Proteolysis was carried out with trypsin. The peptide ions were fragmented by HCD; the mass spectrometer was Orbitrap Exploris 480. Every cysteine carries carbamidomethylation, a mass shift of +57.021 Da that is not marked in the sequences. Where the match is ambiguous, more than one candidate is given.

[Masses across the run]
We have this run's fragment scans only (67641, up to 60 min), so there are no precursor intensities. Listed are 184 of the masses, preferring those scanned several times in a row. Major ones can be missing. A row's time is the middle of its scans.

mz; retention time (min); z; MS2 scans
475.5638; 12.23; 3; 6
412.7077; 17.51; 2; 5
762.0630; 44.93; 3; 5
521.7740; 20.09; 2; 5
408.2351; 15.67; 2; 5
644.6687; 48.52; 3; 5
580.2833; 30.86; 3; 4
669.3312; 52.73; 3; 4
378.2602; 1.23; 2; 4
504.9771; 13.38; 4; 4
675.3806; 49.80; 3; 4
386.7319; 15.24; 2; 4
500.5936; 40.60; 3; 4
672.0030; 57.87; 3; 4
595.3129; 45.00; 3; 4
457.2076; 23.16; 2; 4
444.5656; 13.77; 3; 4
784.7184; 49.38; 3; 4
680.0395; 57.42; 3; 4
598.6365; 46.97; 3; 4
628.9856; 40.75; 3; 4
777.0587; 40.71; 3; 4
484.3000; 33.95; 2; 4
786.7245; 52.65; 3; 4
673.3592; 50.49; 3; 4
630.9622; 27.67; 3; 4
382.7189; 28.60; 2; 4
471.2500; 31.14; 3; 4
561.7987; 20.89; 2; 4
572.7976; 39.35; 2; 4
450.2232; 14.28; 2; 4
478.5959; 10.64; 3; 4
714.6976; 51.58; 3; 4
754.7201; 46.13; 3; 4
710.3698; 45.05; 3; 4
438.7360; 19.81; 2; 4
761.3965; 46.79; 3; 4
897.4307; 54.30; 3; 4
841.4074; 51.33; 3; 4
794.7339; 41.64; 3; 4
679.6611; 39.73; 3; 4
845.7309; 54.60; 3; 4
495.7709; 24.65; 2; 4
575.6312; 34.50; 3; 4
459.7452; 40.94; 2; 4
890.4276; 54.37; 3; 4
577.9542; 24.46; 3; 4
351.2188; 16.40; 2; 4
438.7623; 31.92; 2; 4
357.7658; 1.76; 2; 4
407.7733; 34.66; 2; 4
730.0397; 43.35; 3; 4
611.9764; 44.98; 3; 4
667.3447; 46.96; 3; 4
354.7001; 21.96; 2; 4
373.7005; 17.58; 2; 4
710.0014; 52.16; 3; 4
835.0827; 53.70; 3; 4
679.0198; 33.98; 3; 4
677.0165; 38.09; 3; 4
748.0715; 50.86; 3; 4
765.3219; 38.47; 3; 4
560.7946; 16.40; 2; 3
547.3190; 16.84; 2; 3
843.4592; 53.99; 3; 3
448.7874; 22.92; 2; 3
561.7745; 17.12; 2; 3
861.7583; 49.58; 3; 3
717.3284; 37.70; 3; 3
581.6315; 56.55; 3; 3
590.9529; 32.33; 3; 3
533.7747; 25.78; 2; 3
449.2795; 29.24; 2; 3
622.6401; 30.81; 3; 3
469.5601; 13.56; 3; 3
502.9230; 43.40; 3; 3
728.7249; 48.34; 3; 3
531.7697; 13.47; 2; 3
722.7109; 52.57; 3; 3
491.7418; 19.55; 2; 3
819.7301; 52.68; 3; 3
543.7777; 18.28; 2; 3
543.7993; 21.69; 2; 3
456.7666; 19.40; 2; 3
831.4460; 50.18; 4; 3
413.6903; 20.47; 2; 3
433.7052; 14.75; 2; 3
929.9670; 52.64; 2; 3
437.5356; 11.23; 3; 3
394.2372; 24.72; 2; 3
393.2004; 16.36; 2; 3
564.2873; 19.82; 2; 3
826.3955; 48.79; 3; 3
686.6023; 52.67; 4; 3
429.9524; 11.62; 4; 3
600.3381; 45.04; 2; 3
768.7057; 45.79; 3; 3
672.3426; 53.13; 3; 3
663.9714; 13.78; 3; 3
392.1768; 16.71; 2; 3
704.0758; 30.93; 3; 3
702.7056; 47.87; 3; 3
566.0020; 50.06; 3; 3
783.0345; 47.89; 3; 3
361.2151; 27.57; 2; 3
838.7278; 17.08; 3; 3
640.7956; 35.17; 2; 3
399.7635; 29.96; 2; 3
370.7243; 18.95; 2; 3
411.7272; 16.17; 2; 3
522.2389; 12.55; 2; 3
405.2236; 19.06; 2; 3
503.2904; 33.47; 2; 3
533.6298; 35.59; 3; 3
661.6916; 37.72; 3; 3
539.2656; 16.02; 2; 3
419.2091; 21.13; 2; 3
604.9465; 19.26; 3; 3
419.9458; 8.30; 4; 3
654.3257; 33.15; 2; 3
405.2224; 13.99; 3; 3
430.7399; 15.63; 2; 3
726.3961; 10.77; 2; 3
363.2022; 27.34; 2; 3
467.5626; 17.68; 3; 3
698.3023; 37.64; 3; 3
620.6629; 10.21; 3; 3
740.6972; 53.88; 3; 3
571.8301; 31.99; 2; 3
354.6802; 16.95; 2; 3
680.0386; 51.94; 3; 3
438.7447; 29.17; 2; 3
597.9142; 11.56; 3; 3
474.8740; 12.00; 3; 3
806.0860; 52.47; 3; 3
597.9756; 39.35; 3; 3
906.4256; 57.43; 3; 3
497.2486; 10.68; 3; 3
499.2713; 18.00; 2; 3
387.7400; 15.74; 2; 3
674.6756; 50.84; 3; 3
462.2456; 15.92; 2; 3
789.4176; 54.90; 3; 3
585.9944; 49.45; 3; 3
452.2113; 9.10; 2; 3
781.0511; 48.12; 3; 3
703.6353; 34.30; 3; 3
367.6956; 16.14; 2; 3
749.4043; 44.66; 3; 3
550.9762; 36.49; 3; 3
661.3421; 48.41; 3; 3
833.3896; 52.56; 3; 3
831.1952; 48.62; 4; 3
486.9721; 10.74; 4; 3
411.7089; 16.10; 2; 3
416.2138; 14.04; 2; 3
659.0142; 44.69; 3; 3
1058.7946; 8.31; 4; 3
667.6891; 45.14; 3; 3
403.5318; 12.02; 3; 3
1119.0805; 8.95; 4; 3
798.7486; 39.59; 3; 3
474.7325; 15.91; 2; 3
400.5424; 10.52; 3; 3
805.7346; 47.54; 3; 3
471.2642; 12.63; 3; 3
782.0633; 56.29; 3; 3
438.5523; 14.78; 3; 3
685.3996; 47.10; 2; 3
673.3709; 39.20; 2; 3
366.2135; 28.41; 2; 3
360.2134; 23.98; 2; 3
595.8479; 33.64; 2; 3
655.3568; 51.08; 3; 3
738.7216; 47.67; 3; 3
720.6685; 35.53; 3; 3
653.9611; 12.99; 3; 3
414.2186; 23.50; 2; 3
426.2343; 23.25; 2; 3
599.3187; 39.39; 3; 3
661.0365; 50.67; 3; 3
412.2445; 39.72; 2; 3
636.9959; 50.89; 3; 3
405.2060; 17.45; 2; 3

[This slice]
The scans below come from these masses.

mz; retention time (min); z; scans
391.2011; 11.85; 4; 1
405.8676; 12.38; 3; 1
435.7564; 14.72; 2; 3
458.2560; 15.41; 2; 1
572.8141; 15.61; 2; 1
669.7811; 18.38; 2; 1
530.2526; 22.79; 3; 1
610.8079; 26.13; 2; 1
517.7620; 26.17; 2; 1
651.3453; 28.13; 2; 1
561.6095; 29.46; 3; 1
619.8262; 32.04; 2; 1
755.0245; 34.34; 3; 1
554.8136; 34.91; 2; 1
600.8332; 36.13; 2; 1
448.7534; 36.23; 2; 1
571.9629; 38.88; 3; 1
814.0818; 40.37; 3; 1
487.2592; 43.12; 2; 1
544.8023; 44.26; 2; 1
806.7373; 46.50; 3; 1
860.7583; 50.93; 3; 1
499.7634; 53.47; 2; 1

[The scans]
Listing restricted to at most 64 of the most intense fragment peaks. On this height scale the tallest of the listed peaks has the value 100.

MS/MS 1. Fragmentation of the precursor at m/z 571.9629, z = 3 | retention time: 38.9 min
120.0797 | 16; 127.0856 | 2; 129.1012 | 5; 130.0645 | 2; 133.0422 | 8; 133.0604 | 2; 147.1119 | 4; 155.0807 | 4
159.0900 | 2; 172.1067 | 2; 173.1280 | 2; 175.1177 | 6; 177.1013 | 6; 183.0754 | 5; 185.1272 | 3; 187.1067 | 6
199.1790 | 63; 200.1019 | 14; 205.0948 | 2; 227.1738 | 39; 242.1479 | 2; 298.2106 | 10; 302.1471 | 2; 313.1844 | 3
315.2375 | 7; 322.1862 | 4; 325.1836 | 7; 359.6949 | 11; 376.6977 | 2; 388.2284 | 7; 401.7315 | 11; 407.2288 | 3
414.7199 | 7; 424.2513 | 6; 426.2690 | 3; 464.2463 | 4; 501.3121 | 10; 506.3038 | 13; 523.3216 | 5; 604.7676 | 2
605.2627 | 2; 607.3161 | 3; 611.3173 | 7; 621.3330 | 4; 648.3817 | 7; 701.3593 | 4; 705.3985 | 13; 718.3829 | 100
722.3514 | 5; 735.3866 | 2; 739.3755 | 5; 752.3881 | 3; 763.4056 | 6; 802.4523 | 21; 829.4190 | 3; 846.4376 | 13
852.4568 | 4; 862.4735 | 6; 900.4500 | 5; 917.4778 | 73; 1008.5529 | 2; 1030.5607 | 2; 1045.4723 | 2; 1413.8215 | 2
Ion assignments: F immonium at 120.0797, C(cam) immonium at 133.0422, y1 at 175.1177, int PGF at 302.1471, int VVN at 313.1844, b3 at 325.1836, y3 at 388.2284, y7^2+ at 401.7315, b4-NH3 at 407.2288, b4 at 424.2513, int IVVN at 426.2690, y4 at 501.3121, b5 at 523.3216, y5 at 648.3817, y6 at 705.3985, b7 at 752.3881, y7 at 802.4523
Ranking: {"NPIVVNDCPGFLVNR": "99%"}

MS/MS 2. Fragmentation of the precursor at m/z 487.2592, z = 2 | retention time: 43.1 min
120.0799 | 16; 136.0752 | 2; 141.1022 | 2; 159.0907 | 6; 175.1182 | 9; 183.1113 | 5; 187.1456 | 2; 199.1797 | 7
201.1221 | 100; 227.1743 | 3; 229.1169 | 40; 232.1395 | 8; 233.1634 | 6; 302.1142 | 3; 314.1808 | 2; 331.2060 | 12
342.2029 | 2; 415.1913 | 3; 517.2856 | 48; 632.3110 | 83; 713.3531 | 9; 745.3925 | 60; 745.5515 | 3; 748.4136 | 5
Ion assignments: W immonium at 159.0907, y1 at 175.1182, int LI-CO at 199.1797, a2 at 201.1221, int LI at 227.1743, b2 at 229.1169, y2 at 232.1395, int DW at 302.1142, y3-NH3 at 314.1808, y3 at 331.2060, b3 at 342.2029, y4 at 517.2856, y5 at 632.3110, y6 at 745.3925
Ranking: {"DLIDWVGR": "99%"}

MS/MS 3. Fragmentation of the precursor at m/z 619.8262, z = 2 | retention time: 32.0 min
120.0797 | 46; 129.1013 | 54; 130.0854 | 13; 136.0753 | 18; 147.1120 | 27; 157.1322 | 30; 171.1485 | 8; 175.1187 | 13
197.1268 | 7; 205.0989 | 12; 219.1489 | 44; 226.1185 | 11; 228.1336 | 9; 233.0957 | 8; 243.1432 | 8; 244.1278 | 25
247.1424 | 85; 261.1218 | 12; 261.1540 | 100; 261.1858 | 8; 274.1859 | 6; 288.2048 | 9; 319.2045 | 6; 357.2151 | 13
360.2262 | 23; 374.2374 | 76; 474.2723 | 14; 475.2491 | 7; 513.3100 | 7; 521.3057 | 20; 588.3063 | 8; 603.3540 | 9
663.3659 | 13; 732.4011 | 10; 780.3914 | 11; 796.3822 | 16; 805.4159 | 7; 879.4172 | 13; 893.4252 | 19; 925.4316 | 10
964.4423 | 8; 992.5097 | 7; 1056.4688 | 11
Ion assignments: F immonium at 120.0797, y1-H2O at 129.1013, y1-NH3 at 130.0854, y1 at 147.1120, a2 at 219.1489, int LN at 228.1336, y2-H2O at 243.1432, y2-NH3 at 244.1278, b2 at 247.1424, y2 at 261.1540, y3-NH3 at 357.2151, b3 at 360.2262, y3 at 374.2374, y8 at 879.4172, y9 at 992.5097
Ranking: {"FVLM(ox)ATEGLNK": "99%"}

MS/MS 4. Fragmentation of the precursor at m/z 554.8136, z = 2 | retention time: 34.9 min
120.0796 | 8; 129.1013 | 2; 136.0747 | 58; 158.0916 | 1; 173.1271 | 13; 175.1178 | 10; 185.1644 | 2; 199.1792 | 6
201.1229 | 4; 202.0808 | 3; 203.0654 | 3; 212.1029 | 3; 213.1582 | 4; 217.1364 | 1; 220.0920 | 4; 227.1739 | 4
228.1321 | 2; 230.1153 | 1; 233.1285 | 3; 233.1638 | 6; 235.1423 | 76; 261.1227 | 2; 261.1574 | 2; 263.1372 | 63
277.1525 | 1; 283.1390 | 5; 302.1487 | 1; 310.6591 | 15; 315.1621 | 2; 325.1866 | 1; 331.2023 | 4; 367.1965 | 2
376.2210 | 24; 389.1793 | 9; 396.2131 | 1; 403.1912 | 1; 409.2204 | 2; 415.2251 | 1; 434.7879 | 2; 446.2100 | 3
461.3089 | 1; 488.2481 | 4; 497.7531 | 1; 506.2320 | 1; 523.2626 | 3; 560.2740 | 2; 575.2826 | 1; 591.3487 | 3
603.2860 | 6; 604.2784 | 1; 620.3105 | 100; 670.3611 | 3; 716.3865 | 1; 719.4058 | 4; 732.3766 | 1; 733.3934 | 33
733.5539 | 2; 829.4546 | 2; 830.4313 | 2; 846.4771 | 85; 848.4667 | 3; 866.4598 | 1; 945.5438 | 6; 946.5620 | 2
Ion assignments: Y immonium at 136.0747, y1-NH3 at 158.0916, y1 at 175.1178, int VL-CO at 185.1644, int LL-CO at 199.1792, int PN at 212.1029, int VL at 213.1582, int LL at 227.1739, a2 at 235.1423, b2 at 263.1372, int PNA at 283.1390, y5-NH3^2+ at 302.1487, y5^2+ at 310.6591, int LPN at 325.1866, y6^2+ at 367.1965, b3 at 376.2210, y3 at 409.2204, y7-NH3^2+ at 415.2251, y4-NH3 at 506.2320, y4 at 523.2626, y5-NH3 at 603.2860, y5 at 620.3105, y6 at 733.3934, y7-NH3 at 829.4546, y7 at 846.4771, y8 at 945.5438
Ranking: {"YVLLPNAYR": "99%"}

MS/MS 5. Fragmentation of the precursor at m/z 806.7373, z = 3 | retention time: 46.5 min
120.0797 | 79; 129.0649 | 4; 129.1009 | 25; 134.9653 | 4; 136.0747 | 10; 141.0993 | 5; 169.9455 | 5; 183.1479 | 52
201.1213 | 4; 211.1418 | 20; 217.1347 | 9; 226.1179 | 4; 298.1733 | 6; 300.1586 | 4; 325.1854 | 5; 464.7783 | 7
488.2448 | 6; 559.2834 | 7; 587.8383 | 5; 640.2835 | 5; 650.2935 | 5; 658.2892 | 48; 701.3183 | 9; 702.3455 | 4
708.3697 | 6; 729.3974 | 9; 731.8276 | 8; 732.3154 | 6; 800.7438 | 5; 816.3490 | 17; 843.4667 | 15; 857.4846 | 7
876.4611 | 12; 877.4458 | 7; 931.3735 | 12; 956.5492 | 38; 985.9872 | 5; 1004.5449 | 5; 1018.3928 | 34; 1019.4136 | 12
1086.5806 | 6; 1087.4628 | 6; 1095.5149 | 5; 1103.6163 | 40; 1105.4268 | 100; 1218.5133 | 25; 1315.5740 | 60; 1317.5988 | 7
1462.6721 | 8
Ion assignments: F immonium at 120.0797, int AG at 129.0649, Y immonium at 136.0747, int IS at 201.1213, b2-NH3 at 211.1418, int PQ at 226.1179, int PIS at 298.1733, int PQV at 325.1854, int PQVY at 488.2448, int PQVYA at 559.2834, y11^2+ at 658.2892, y5 at 701.3183, y12^2+ at 731.8276, y6 at 816.3490, b8 at 843.4667, y7 at 931.3735, b9 at 956.5492, y8 at 1018.3928, b10-NH3 at 1086.5806, b10 at 1103.6163, y9 at 1105.4268, y10 at 1218.5133, y11 at 1315.5740
Ranking: {"VKPQVYAGLFPISSDDYESFR": "90%"}

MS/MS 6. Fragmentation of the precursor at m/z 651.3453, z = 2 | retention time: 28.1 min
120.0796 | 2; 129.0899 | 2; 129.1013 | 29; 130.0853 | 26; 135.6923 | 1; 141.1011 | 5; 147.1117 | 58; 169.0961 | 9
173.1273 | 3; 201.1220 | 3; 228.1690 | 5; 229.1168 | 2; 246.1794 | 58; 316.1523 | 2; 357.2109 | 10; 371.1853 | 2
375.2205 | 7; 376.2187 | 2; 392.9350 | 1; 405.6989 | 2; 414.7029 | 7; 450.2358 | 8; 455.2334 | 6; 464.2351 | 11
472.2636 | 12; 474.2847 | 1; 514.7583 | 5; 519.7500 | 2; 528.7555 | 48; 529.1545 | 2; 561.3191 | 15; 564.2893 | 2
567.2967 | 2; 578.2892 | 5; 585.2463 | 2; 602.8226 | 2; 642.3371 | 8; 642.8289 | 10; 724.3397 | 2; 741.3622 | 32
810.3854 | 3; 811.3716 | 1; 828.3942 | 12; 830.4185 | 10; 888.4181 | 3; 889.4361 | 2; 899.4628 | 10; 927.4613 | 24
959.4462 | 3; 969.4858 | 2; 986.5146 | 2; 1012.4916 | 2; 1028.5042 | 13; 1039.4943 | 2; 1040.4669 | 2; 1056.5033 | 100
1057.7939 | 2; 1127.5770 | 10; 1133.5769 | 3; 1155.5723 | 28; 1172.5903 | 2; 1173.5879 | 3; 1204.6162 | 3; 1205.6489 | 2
Ion assignments: F immonium at 120.0796, y1-H2O at 129.1013, y1-NH3 at 130.0853, a2 at 141.1011, y1 at 147.1117, b2 at 169.0961, int VE-CO at 201.1220, y2-H2O at 228.1690, int VE at 229.1168, y2 at 246.1794, y3-H2O at 357.2109, b7^2+ at 371.1853, y3 at 375.2205, b8-H2O^2+ at 405.6989, b8^2+ at 414.7029, b4-NH3 at 455.2334, b9^2+ at 464.2351, b4 at 472.2636, y4 at 474.2847, b10-H2O^2+ at 519.7500, b10^2+ at 528.7555, y5 at 561.3191, y10^2+ at 567.2967, b11^2+ at 578.2892, int PGDSVE at 585.2463, precursor-H2O^2+ at 642.3371, precursor-NH3^2+ at 642.8289, b7-NH3 at 724.3397, b7 at 741.3622, b8-H2O at 810.3854, b8-NH3 at 811.3716, b8 at 828.3942, y8 at 830.4185, a9 at 899.4628, b9 at 927.4613, y9-NH3 at 969.4858, y9 at 986.5146, a10 at 1028.5042, b10 at 1056.5033, a11 at 1127.5770, y10 at 1133.5769, b11 at 1155.5723, y11 at 1204.6162
Ranking: {"PAFRPGDSVEVK": "99%"}

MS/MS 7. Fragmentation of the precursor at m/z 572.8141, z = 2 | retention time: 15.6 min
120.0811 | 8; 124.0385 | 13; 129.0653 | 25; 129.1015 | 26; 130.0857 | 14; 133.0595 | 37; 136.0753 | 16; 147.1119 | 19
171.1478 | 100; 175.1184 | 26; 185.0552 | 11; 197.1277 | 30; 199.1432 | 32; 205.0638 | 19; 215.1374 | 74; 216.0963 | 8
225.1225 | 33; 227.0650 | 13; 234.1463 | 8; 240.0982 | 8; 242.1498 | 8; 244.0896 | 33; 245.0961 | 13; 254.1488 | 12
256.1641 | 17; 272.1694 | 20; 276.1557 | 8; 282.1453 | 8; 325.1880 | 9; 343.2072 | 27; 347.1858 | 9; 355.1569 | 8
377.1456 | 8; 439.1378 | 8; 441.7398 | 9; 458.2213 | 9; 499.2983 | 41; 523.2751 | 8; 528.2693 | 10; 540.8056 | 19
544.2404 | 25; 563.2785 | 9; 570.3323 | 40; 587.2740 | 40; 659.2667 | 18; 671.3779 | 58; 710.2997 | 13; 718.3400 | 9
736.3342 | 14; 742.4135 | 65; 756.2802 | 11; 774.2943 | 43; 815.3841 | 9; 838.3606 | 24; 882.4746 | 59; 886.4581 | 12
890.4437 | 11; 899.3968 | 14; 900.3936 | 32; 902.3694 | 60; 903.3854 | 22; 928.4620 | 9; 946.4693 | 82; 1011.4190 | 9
Ion assignments: a2 at 171.1478, y1 at 175.1184, b2 at 199.1432, b3 at 256.1641, y2 at 272.1694, int GVAP at 325.1880, y3 at 343.2072, int GM(ox)AT at 377.1456, y5 at 499.2983, y11^2+ at 523.2751, precursor-CH4SO^2+ at 540.8056, y6 at 570.3323, y7 at 671.3779, y8 at 742.4135, y10-CH4SO at 882.4746, y10-H2O at 928.4620, y10 at 946.4693
Ranking: {"VVGM(ox)ATAGVAPR": "90%"}

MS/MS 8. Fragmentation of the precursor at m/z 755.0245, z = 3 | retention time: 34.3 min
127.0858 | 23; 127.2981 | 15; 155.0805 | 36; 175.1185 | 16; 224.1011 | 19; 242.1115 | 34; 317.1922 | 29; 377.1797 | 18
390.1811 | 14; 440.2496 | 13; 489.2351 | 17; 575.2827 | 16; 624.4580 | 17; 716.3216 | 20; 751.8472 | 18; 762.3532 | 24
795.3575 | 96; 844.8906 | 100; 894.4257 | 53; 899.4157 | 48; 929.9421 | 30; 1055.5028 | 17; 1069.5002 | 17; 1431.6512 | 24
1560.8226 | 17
Ion assignments: a2 at 127.0858, b2 at 155.0805, y1 at 175.1185, b3-H2O at 224.1011, b3 at 242.1115, y3 at 317.1922, y5 at 489.2351, b6 at 575.2827, y13^2+ at 716.3216, y14^2+ at 751.8472, y7 at 762.3532, y15^2+ at 795.3575, y16^2+ at 844.8906, y17^2+ at 894.4257, y8 at 899.4157, y18^2+ at 929.9421, y10 at 1069.5002, y13 at 1431.6512
Ranking: {"GPSYAVVSACTTGLHCIGDAAR": "99%"}

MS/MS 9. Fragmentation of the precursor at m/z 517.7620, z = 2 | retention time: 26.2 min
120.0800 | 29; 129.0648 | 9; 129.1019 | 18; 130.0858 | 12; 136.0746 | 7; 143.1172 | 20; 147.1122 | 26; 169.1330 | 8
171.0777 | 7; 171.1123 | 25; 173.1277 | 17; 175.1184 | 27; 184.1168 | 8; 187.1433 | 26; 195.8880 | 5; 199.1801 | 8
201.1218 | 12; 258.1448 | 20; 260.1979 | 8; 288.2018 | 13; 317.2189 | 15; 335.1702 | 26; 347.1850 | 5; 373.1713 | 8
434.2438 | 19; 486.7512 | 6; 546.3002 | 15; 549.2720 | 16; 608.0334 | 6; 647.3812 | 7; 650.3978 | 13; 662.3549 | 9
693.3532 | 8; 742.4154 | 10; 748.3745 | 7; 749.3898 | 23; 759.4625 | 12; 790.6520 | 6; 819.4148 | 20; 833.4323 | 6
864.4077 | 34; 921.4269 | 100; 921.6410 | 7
Ion assignments: y1-H2O at 129.1019, y1-NH3 at 130.0858, a2 at 143.1172, y1 at 147.1122, b2 at 171.1123, int SI-CO at 173.1277, int SI at 201.1218, a3 at 258.1448, y3 at 335.1702, b4 at 373.1713, y4 at 434.2438, y5 at 549.2720, y6 at 662.3549, y7 at 749.3898, y8 at 864.4077, y9 at 921.4269
Ranking: {"IGDSIDVGMK": "99%"}

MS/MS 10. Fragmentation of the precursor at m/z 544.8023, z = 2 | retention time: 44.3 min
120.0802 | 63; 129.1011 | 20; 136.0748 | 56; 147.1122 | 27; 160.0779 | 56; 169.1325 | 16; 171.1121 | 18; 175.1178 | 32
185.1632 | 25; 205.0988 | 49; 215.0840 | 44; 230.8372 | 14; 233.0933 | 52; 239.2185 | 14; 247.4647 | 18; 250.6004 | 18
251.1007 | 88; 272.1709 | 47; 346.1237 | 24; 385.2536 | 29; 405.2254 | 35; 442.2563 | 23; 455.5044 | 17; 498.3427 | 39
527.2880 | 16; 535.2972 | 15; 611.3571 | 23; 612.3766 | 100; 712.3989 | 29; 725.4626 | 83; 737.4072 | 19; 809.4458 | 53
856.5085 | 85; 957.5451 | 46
Ion assignments: y1 at 175.1178, a2 at 205.0988, b2-H2O at 215.0840, b2 at 233.0933, y2 at 272.1709, b3-H2O at 346.1237, y3 at 385.2536, y4 at 498.3427, y5 at 612.3766, y6 at 725.4626, y7 at 856.5085, y8 at 957.5451
Ranking: {"MTMLNILPR": "99%"}

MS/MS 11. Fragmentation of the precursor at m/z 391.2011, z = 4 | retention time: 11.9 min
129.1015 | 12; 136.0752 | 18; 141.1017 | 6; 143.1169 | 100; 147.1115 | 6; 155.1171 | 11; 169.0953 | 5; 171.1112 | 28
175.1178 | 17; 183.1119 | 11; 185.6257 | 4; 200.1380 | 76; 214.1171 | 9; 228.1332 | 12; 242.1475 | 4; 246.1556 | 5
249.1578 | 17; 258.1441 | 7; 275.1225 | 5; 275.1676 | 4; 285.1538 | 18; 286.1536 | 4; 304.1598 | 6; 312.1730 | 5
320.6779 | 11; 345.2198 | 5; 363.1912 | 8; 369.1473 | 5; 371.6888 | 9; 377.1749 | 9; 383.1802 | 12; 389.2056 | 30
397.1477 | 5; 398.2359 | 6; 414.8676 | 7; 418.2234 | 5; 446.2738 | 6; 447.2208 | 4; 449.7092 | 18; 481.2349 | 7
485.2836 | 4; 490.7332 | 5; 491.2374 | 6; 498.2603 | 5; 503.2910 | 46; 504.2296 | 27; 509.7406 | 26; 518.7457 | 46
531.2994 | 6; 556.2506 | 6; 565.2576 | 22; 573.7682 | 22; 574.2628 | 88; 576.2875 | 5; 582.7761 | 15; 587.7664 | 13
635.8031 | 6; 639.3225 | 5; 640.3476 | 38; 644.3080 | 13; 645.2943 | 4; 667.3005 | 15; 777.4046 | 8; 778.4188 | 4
Ion assignments: a2 at 143.1169, b2 at 171.1112, y1 at 175.1178, int NI-CO at 200.1380, y6^3+ at 214.1171, int NI at 228.1332, int IQ at 242.1475, y2 at 246.1556, int GTV at 258.1441, int HH at 275.1225, b3 at 285.1538, y6^2+ at 320.6779, y3 at 345.2198, y7^2+ at 389.2056, b4 at 398.2359, y4 at 446.2738, y9-H2O^2+ at 481.2349, y5-H2O at 485.2836, y5 at 503.2910, y10-H2O^2+ at 509.7406, y10^2+ at 518.7457, y11-H2O^2+ at 573.7682, y11-NH3^2+ at 574.2628, y11^2+ at 582.7761, y12^2+ at 639.3225, y6 at 640.3476, y7 at 777.4046
Ranking: {"AVNIQGSDHHGTVAR": "99%"}

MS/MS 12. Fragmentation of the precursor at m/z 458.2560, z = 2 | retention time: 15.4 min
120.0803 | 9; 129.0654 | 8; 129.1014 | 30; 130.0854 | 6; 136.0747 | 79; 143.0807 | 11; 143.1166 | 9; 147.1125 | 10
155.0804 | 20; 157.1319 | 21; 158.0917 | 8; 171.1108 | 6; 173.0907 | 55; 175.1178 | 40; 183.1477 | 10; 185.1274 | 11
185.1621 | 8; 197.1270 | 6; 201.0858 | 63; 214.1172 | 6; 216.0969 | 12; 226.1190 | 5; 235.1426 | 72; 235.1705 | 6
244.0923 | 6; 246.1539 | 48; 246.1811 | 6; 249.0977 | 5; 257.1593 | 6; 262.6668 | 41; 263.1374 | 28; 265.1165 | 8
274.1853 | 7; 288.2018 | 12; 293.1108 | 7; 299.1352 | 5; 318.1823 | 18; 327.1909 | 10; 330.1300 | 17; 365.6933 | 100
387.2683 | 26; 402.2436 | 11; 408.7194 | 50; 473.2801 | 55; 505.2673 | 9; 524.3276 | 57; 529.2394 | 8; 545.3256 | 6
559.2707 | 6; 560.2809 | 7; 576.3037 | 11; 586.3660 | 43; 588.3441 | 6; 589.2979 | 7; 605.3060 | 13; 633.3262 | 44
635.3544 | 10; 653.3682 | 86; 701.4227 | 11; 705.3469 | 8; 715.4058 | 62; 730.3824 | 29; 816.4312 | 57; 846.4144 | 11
Ion assignments: Y immonium at 136.0747, y1-NH3 at 158.0917, y1 at 175.1178, a2 at 235.1426, y4^2+ at 262.6668, b2 at 263.1374, int YE-CO at 265.1165, y2 at 288.2018, int YE at 293.1108, y5-H2O^2+ at 318.1823, y5^2+ at 327.1909, y3 at 387.2683, y6^2+ at 408.7194, y4 at 524.3276, b4 at 529.2394, y5-H2O at 635.3544, y5 at 653.3682, y6 at 816.4312
Ranking: {"VYEHVLR": "99%"}

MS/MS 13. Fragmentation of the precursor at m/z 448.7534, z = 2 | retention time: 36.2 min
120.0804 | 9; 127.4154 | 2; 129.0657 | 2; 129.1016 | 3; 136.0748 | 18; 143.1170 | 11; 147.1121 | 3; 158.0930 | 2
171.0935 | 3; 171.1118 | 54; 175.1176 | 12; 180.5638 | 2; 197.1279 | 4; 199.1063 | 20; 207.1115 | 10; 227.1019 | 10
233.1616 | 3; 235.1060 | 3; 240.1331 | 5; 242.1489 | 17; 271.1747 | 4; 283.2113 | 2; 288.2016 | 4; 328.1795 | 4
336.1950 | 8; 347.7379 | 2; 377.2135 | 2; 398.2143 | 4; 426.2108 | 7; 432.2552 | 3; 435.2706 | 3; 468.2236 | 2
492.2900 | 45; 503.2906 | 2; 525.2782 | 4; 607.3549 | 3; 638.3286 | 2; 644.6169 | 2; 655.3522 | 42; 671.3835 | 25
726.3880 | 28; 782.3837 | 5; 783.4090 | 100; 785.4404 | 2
Ion assignments: F immonium at 120.0804, int GA at 129.0657, Y immonium at 136.0748, a2 at 143.1170, y1-NH3 at 158.0930, b2 at 171.1118, y1 at 175.1176, int AY-CO at 207.1115, int AY at 235.1060, b3 at 242.1489, y2-NH3 at 271.1747, y2 at 288.2016, y5^2+ at 328.1795, y3 at 435.2706, y4 at 492.2900, y5-NH3 at 638.3286, y5 at 655.3522, y6 at 726.3880, y7 at 783.4090
Ranking: {"LGAYGFLR": "99%"}

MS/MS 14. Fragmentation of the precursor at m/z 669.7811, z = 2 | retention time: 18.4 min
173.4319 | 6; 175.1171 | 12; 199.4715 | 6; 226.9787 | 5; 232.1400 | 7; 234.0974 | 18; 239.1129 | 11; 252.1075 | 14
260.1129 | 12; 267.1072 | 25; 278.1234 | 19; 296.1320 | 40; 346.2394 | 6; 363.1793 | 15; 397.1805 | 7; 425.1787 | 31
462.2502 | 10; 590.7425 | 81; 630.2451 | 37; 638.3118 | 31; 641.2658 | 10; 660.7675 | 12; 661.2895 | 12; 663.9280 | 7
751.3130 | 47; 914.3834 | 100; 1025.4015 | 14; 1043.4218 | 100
Ion assignments: y1 at 175.1171, y2 at 232.1400, int TH at 239.1129, int HE at 267.1072, b3-H2O at 278.1234, b3 at 296.1320, y3 at 363.1793, a4 at 397.1805, b4 at 425.1787, y4 at 462.2502, y9^2+ at 590.7425, y10^2+ at 641.2658, precursor-H2O^2+ at 660.7675, y6 at 751.3130, y7 at 914.3834, y8-H2O at 1025.4015, y8 at 1043.4218
Ranking: {"GTHEYCEVMGR": "99%"}

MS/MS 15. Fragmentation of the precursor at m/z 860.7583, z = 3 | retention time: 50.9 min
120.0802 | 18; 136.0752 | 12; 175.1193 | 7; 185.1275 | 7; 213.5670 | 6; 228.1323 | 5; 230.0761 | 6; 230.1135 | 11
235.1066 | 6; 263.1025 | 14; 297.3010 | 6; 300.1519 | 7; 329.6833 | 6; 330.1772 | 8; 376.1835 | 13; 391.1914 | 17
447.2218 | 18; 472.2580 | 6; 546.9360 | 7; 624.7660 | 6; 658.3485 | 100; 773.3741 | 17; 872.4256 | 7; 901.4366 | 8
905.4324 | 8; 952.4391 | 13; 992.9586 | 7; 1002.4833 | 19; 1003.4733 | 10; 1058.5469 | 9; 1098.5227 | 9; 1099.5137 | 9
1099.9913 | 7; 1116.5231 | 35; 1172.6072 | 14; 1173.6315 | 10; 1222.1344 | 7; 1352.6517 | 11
Ion assignments: F immonium at 120.0802, Y immonium at 136.0752, y1 at 175.1193, int IA at 185.1275, int IN at 228.1323, int DN at 230.0761, int TQ at 230.1135, a2 at 235.1066, b2 at 263.1025, int DIA at 300.1519, y6^2+ at 329.6833, b3 at 376.1835, y3 at 391.1914, b4 at 447.2218, y6 at 658.3485, y7 at 773.3741, y8 at 901.4366, b8 at 952.4391, y9 at 1002.4833, y10-H2O at 1098.5227, y10-NH3 at 1099.5137, y10 at 1116.5231
Ranking: {"FDIALDNYVTQAINTQDPGISER": "99%"}

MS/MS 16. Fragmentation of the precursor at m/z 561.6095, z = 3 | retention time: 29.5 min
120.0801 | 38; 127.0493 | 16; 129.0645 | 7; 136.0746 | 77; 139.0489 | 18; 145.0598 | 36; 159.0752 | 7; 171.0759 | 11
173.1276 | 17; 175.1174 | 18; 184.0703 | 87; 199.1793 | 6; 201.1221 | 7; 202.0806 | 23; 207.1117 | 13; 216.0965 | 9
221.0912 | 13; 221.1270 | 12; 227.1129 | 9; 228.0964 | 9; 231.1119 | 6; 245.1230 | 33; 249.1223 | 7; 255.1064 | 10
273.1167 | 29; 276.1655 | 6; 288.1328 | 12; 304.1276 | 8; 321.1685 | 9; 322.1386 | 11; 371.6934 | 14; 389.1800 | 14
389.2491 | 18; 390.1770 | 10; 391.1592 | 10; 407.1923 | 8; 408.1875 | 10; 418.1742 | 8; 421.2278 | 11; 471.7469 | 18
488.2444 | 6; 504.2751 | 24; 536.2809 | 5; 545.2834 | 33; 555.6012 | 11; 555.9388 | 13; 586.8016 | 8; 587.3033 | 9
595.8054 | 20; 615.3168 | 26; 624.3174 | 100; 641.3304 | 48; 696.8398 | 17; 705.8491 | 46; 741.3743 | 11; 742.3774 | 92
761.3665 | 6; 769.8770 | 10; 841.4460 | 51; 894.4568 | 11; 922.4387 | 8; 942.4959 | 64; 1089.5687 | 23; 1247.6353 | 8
Ion assignments: F immonium at 120.0801, b2-H2O at 127.0493, int GA at 129.0645, Y immonium at 136.0746, b2 at 145.0598, int GT at 159.0752, int TV-CO at 173.1276, y1 at 175.1174, b3-H2O at 184.0703, int TV at 201.1221, b3 at 202.0806, int SGA at 216.0965, int YG at 221.0912, int TF-CO at 221.1270, int TF-H2O at 231.1119, y2-NH3 at 245.1230, int TF at 249.1223, b4-H2O at 255.1064, b4 at 273.1167, int YGT-H2O at 304.1276, y5^2+ at 321.1685, int YGT at 322.1386, y6^2+ at 371.6934, int GTFT at 407.1923, b5-H2O at 418.1742, y7^2+ at 421.2278, y8^2+ at 471.7469, y4 at 504.2751, y9-H2O^2+ at 536.2809, y9^2+ at 545.2834, precursor-H2O^3+ at 555.6012, precursor-H2O^3+ 13C at 555.9388, y10-H2O^2+ at 586.8016, y10-H2O^2+ 13C at 587.3033, y10^2+ at 595.8054, y11-H2O^2+ at 615.3168, y11^2+ at 624.3174, y5 at 641.3304, y12-H2O^2+ at 696.8398, y12^2+ at 705.8491, y13^2+ at 741.3743, y6 at 742.3774, y14-NH3^2+ at 761.3665, y14^2+ at 769.8770, y7 at 841.4460, y8 at 942.4959, y9 at 1089.5687, y11 at 1247.6353
Ranking: {"GSGAYGTFTVTHD(me)ISR": "75%", "GSGAYGTFTVTHDISR(me)": "5%", "other": "20%"}
Localization is not certain.

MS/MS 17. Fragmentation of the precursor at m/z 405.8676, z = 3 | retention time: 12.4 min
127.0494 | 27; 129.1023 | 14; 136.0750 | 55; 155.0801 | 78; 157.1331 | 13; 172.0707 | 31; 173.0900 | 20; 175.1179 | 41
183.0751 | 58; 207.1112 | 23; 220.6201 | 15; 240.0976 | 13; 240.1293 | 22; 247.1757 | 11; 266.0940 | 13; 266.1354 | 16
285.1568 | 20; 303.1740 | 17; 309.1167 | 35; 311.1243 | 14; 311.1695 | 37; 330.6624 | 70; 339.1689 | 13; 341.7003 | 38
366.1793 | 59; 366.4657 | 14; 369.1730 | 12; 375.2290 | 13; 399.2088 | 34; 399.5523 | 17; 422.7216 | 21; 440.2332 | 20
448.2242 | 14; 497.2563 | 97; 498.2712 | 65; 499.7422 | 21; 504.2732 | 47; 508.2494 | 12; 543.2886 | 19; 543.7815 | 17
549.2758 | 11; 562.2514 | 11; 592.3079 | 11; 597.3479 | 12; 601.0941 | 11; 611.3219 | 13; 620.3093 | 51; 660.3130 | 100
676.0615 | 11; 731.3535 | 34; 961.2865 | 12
Ion assignments: Y immonium at 136.0750, int GN at 172.0707, a2 at 173.0900, y1 at 175.1179, b2-H2O at 183.0751, y3^2+ at 220.6201, b3-H2O at 240.0976, y2 at 303.1740, y5^2+ at 330.6624, y9^3+ at 339.1689, y6^2+ at 366.1793, y7^2+ at 422.7216, y3 at 440.2332, y4 at 497.2563, y9-NH3^2+ at 499.7422, y9^2+ at 508.2494, y5 at 660.3130, y6 at 731.3535
Ranking: {"EAGNLAYGHQR": "99%"}

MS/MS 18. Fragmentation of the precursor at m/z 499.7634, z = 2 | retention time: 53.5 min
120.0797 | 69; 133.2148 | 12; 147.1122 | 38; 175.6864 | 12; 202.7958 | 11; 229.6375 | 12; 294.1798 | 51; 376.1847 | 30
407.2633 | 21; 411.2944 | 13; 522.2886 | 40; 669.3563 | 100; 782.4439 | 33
Ion assignments: F immonium at 120.0797, y1 at 147.1122, y2 at 294.1798, int IFD at 376.1847, y3 at 407.2633, y4 at 522.2886, y5 at 669.3563, y6 at 782.4439
Ranking: {"ESIFDIFK": "99%"}

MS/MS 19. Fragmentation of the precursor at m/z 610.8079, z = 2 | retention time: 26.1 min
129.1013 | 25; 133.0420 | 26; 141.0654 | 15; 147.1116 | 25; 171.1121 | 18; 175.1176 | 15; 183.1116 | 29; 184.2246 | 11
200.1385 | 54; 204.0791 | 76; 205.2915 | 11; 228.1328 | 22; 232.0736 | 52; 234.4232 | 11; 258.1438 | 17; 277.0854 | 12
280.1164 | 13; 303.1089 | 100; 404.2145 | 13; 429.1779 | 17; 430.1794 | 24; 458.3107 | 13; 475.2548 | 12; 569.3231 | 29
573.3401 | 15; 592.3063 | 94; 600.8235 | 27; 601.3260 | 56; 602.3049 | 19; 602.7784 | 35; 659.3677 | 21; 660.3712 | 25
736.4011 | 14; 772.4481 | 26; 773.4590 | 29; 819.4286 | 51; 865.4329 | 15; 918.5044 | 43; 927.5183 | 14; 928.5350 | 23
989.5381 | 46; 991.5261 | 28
Ion assignments: y1-H2O at 129.1013, a1 at 133.0420, y1 at 147.1116, int AV at 171.1121, y2-H2O at 200.1385, a2 at 204.0791, int NL at 228.1328, b2 at 232.0736, y3-NH3 at 258.1438, b3 at 303.1089, y6 at 592.3063, y8 at 819.4286, y9 at 918.5044, y10 at 989.5381
Ranking: {"CAAVNLPYGGAK": "90%"}

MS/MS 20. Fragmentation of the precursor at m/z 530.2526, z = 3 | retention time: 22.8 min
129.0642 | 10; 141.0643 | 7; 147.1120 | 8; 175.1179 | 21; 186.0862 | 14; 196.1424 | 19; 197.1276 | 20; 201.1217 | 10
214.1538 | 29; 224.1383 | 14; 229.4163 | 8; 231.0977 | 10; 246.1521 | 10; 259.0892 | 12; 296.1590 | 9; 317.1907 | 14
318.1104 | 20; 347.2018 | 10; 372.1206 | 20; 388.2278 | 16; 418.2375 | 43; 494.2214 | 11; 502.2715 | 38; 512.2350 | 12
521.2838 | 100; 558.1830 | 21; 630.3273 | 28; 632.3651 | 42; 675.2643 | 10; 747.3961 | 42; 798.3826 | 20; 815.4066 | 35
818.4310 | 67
Ion assignments: y1 at 175.1179, a2 at 231.0977, y2 at 246.1521, b2 at 259.0892, y3 at 317.1907, int MAD at 318.1104, b3-H2O at 372.1206, y4 at 388.2278, y5 at 502.2715, b5-H2O at 558.1830, y6 at 630.3273, b6 at 675.2643, y8-NH3 at 798.3826, y8 at 815.4066
Ranking: {"EEMADVVGQQNAAAR": "99%"}

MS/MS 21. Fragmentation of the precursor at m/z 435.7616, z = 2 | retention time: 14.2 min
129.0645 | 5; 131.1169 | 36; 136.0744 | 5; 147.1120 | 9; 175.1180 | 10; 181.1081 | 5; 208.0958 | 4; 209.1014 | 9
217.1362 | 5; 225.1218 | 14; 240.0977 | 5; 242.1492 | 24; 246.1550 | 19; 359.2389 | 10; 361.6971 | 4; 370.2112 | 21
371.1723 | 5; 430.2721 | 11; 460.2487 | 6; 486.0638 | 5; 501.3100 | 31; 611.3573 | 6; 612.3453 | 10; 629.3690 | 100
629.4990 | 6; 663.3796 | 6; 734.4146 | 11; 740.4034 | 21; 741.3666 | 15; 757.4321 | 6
Ion assignments: y1 at 175.1180, b2-NH3 at 225.1218, b2 at 242.1492, y2 at 246.1550, y3 at 359.2389, b3 at 370.2112, y4 at 430.2721, y5 at 501.3100, y6-NH3 at 612.3453, y6 at 629.3690, y7-NH3 at 740.4034, y7 at 757.4321
Ranking: {"LQQAAIAR": "99%"}

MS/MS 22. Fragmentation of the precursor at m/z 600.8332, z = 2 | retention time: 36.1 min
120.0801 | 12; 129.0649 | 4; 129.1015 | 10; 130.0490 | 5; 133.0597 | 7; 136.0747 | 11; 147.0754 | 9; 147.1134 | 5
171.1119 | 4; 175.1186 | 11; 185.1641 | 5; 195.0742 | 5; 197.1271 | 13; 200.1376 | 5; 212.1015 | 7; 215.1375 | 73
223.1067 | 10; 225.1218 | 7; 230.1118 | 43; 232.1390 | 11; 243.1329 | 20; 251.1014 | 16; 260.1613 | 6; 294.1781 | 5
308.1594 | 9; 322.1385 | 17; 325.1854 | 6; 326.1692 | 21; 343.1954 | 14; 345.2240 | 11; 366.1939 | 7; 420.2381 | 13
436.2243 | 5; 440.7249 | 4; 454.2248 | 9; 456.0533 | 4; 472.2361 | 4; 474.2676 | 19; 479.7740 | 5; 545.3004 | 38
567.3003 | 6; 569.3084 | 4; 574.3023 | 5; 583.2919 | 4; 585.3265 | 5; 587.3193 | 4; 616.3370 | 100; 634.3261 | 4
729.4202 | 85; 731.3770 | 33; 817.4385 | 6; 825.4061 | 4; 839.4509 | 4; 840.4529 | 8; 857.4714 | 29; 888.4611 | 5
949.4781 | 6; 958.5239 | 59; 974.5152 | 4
Ion assignments: int LG at 171.1119, y1 at 175.1186, int TQ-H2O at 212.1015, a2 at 215.1375, b2-H2O at 225.1218, int TQ at 230.1118, y2 at 232.1390, b2 at 243.1329, int ITQ-H2O at 325.1854, b3-H2O at 326.1692, int ITQ at 343.1954, y3 at 345.2240, y8-H2O^2+ at 420.2381, b4-H2O at 454.2248, b4 at 472.2361, y4 at 474.2676, y9^2+ at 479.7740, y5 at 545.3004, b5-H2O at 567.3003, b5 at 585.3265, y6 at 616.3370, y7 at 729.4202, y8-NH3 at 840.4529, y8 at 857.4714, y9 at 958.5239
Ranking: {"EITQLAAELGR": "99%"}

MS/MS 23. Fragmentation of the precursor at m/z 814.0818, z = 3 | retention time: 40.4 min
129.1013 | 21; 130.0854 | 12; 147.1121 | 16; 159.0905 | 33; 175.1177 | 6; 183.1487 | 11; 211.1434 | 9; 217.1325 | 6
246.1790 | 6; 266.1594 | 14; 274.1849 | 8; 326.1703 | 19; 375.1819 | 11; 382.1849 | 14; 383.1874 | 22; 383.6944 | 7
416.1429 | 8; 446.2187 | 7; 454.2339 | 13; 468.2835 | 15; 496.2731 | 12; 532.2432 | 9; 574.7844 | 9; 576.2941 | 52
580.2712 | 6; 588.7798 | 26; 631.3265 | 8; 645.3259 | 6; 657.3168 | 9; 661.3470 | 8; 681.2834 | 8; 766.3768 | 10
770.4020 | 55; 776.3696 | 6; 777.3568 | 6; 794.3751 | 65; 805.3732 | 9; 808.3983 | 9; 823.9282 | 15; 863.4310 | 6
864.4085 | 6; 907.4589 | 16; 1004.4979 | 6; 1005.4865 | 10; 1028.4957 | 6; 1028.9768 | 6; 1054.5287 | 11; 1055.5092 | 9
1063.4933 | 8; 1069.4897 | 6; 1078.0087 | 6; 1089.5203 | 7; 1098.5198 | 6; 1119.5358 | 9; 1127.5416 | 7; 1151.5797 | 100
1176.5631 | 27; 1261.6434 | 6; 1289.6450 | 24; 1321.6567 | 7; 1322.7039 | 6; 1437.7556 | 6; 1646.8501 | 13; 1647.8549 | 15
Ion assignments: y1-H2O at 129.1013, y1-NH3 at 130.0854, y1 at 147.1121, int IP-CO at 183.1487, int IP at 211.1434, y2 at 246.1790, b2 at 266.1594, int PLD at 326.1703, int PFH at 382.1849, int PLDG at 383.1874, b8^2+ at 446.2187, y7^2+ at 454.2339, int PLDGI at 496.2731, y9^2+ at 576.2941, b11-NH3^2+ at 580.2712, b11^2+ at 588.7798, b12^2+ at 645.3259, y11^2+ at 661.3470, b6 at 681.2834, a7 at 766.3768, y6 at 770.4020, b7-H2O at 776.3696, b7-NH3 at 777.3568, b7 at 794.3751, precursor-NH3^3+ at 808.3983, y14^2+ at 823.9282, y7 at 907.4589, y8 at 1054.5287, b19-NH3^2+ at 1089.5203, b10 at 1119.5358, y9 at 1151.5797, b11 at 1176.5631, a12 at 1261.6434, b12 at 1289.6450, y14 at 1646.8501, y14 13C at 1647.8549
Ranking: {"HKDENGIPLDGIPFHPYYTVK": "99%"}

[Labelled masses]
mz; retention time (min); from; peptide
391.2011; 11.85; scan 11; AVNIQGSDHHGTVAR
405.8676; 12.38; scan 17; EAGNLAYGHQR
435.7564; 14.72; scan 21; LQQAAIAR
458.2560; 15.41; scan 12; VYEHVLR
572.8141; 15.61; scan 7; VVGM(ox)ATAGVAPR
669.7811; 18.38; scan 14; GTHEYCEVMGR
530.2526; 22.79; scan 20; EEMADVVGQQNAAAR
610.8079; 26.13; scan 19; CAAVNLPYGGAK
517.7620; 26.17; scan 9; IGDSIDVGMK
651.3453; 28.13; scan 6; PAFRPGDSVEVK
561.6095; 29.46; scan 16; GSGAYGTFTVTHD(me)ISR (site uncertain)
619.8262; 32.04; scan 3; FVLM(ox)ATEGLNK
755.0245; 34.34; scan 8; GPSYAVVSACTTGLHCIGDAAR
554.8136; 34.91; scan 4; YVLLPNAYR
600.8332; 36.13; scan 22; EITQLAAELGR
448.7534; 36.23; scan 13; LGAYGFLR
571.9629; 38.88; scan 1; NPIVVNDCPGFLVNR
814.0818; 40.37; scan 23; HKDENGIPLDGIPFHPYYTVK
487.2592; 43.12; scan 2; DLIDWVGR
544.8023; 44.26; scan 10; MTMLNILPR
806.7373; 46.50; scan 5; VKPQVYAGLFPISSDDYESFR
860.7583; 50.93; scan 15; FDIALDNYVTQAINTQDPGISER
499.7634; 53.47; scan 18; ESIFDIFK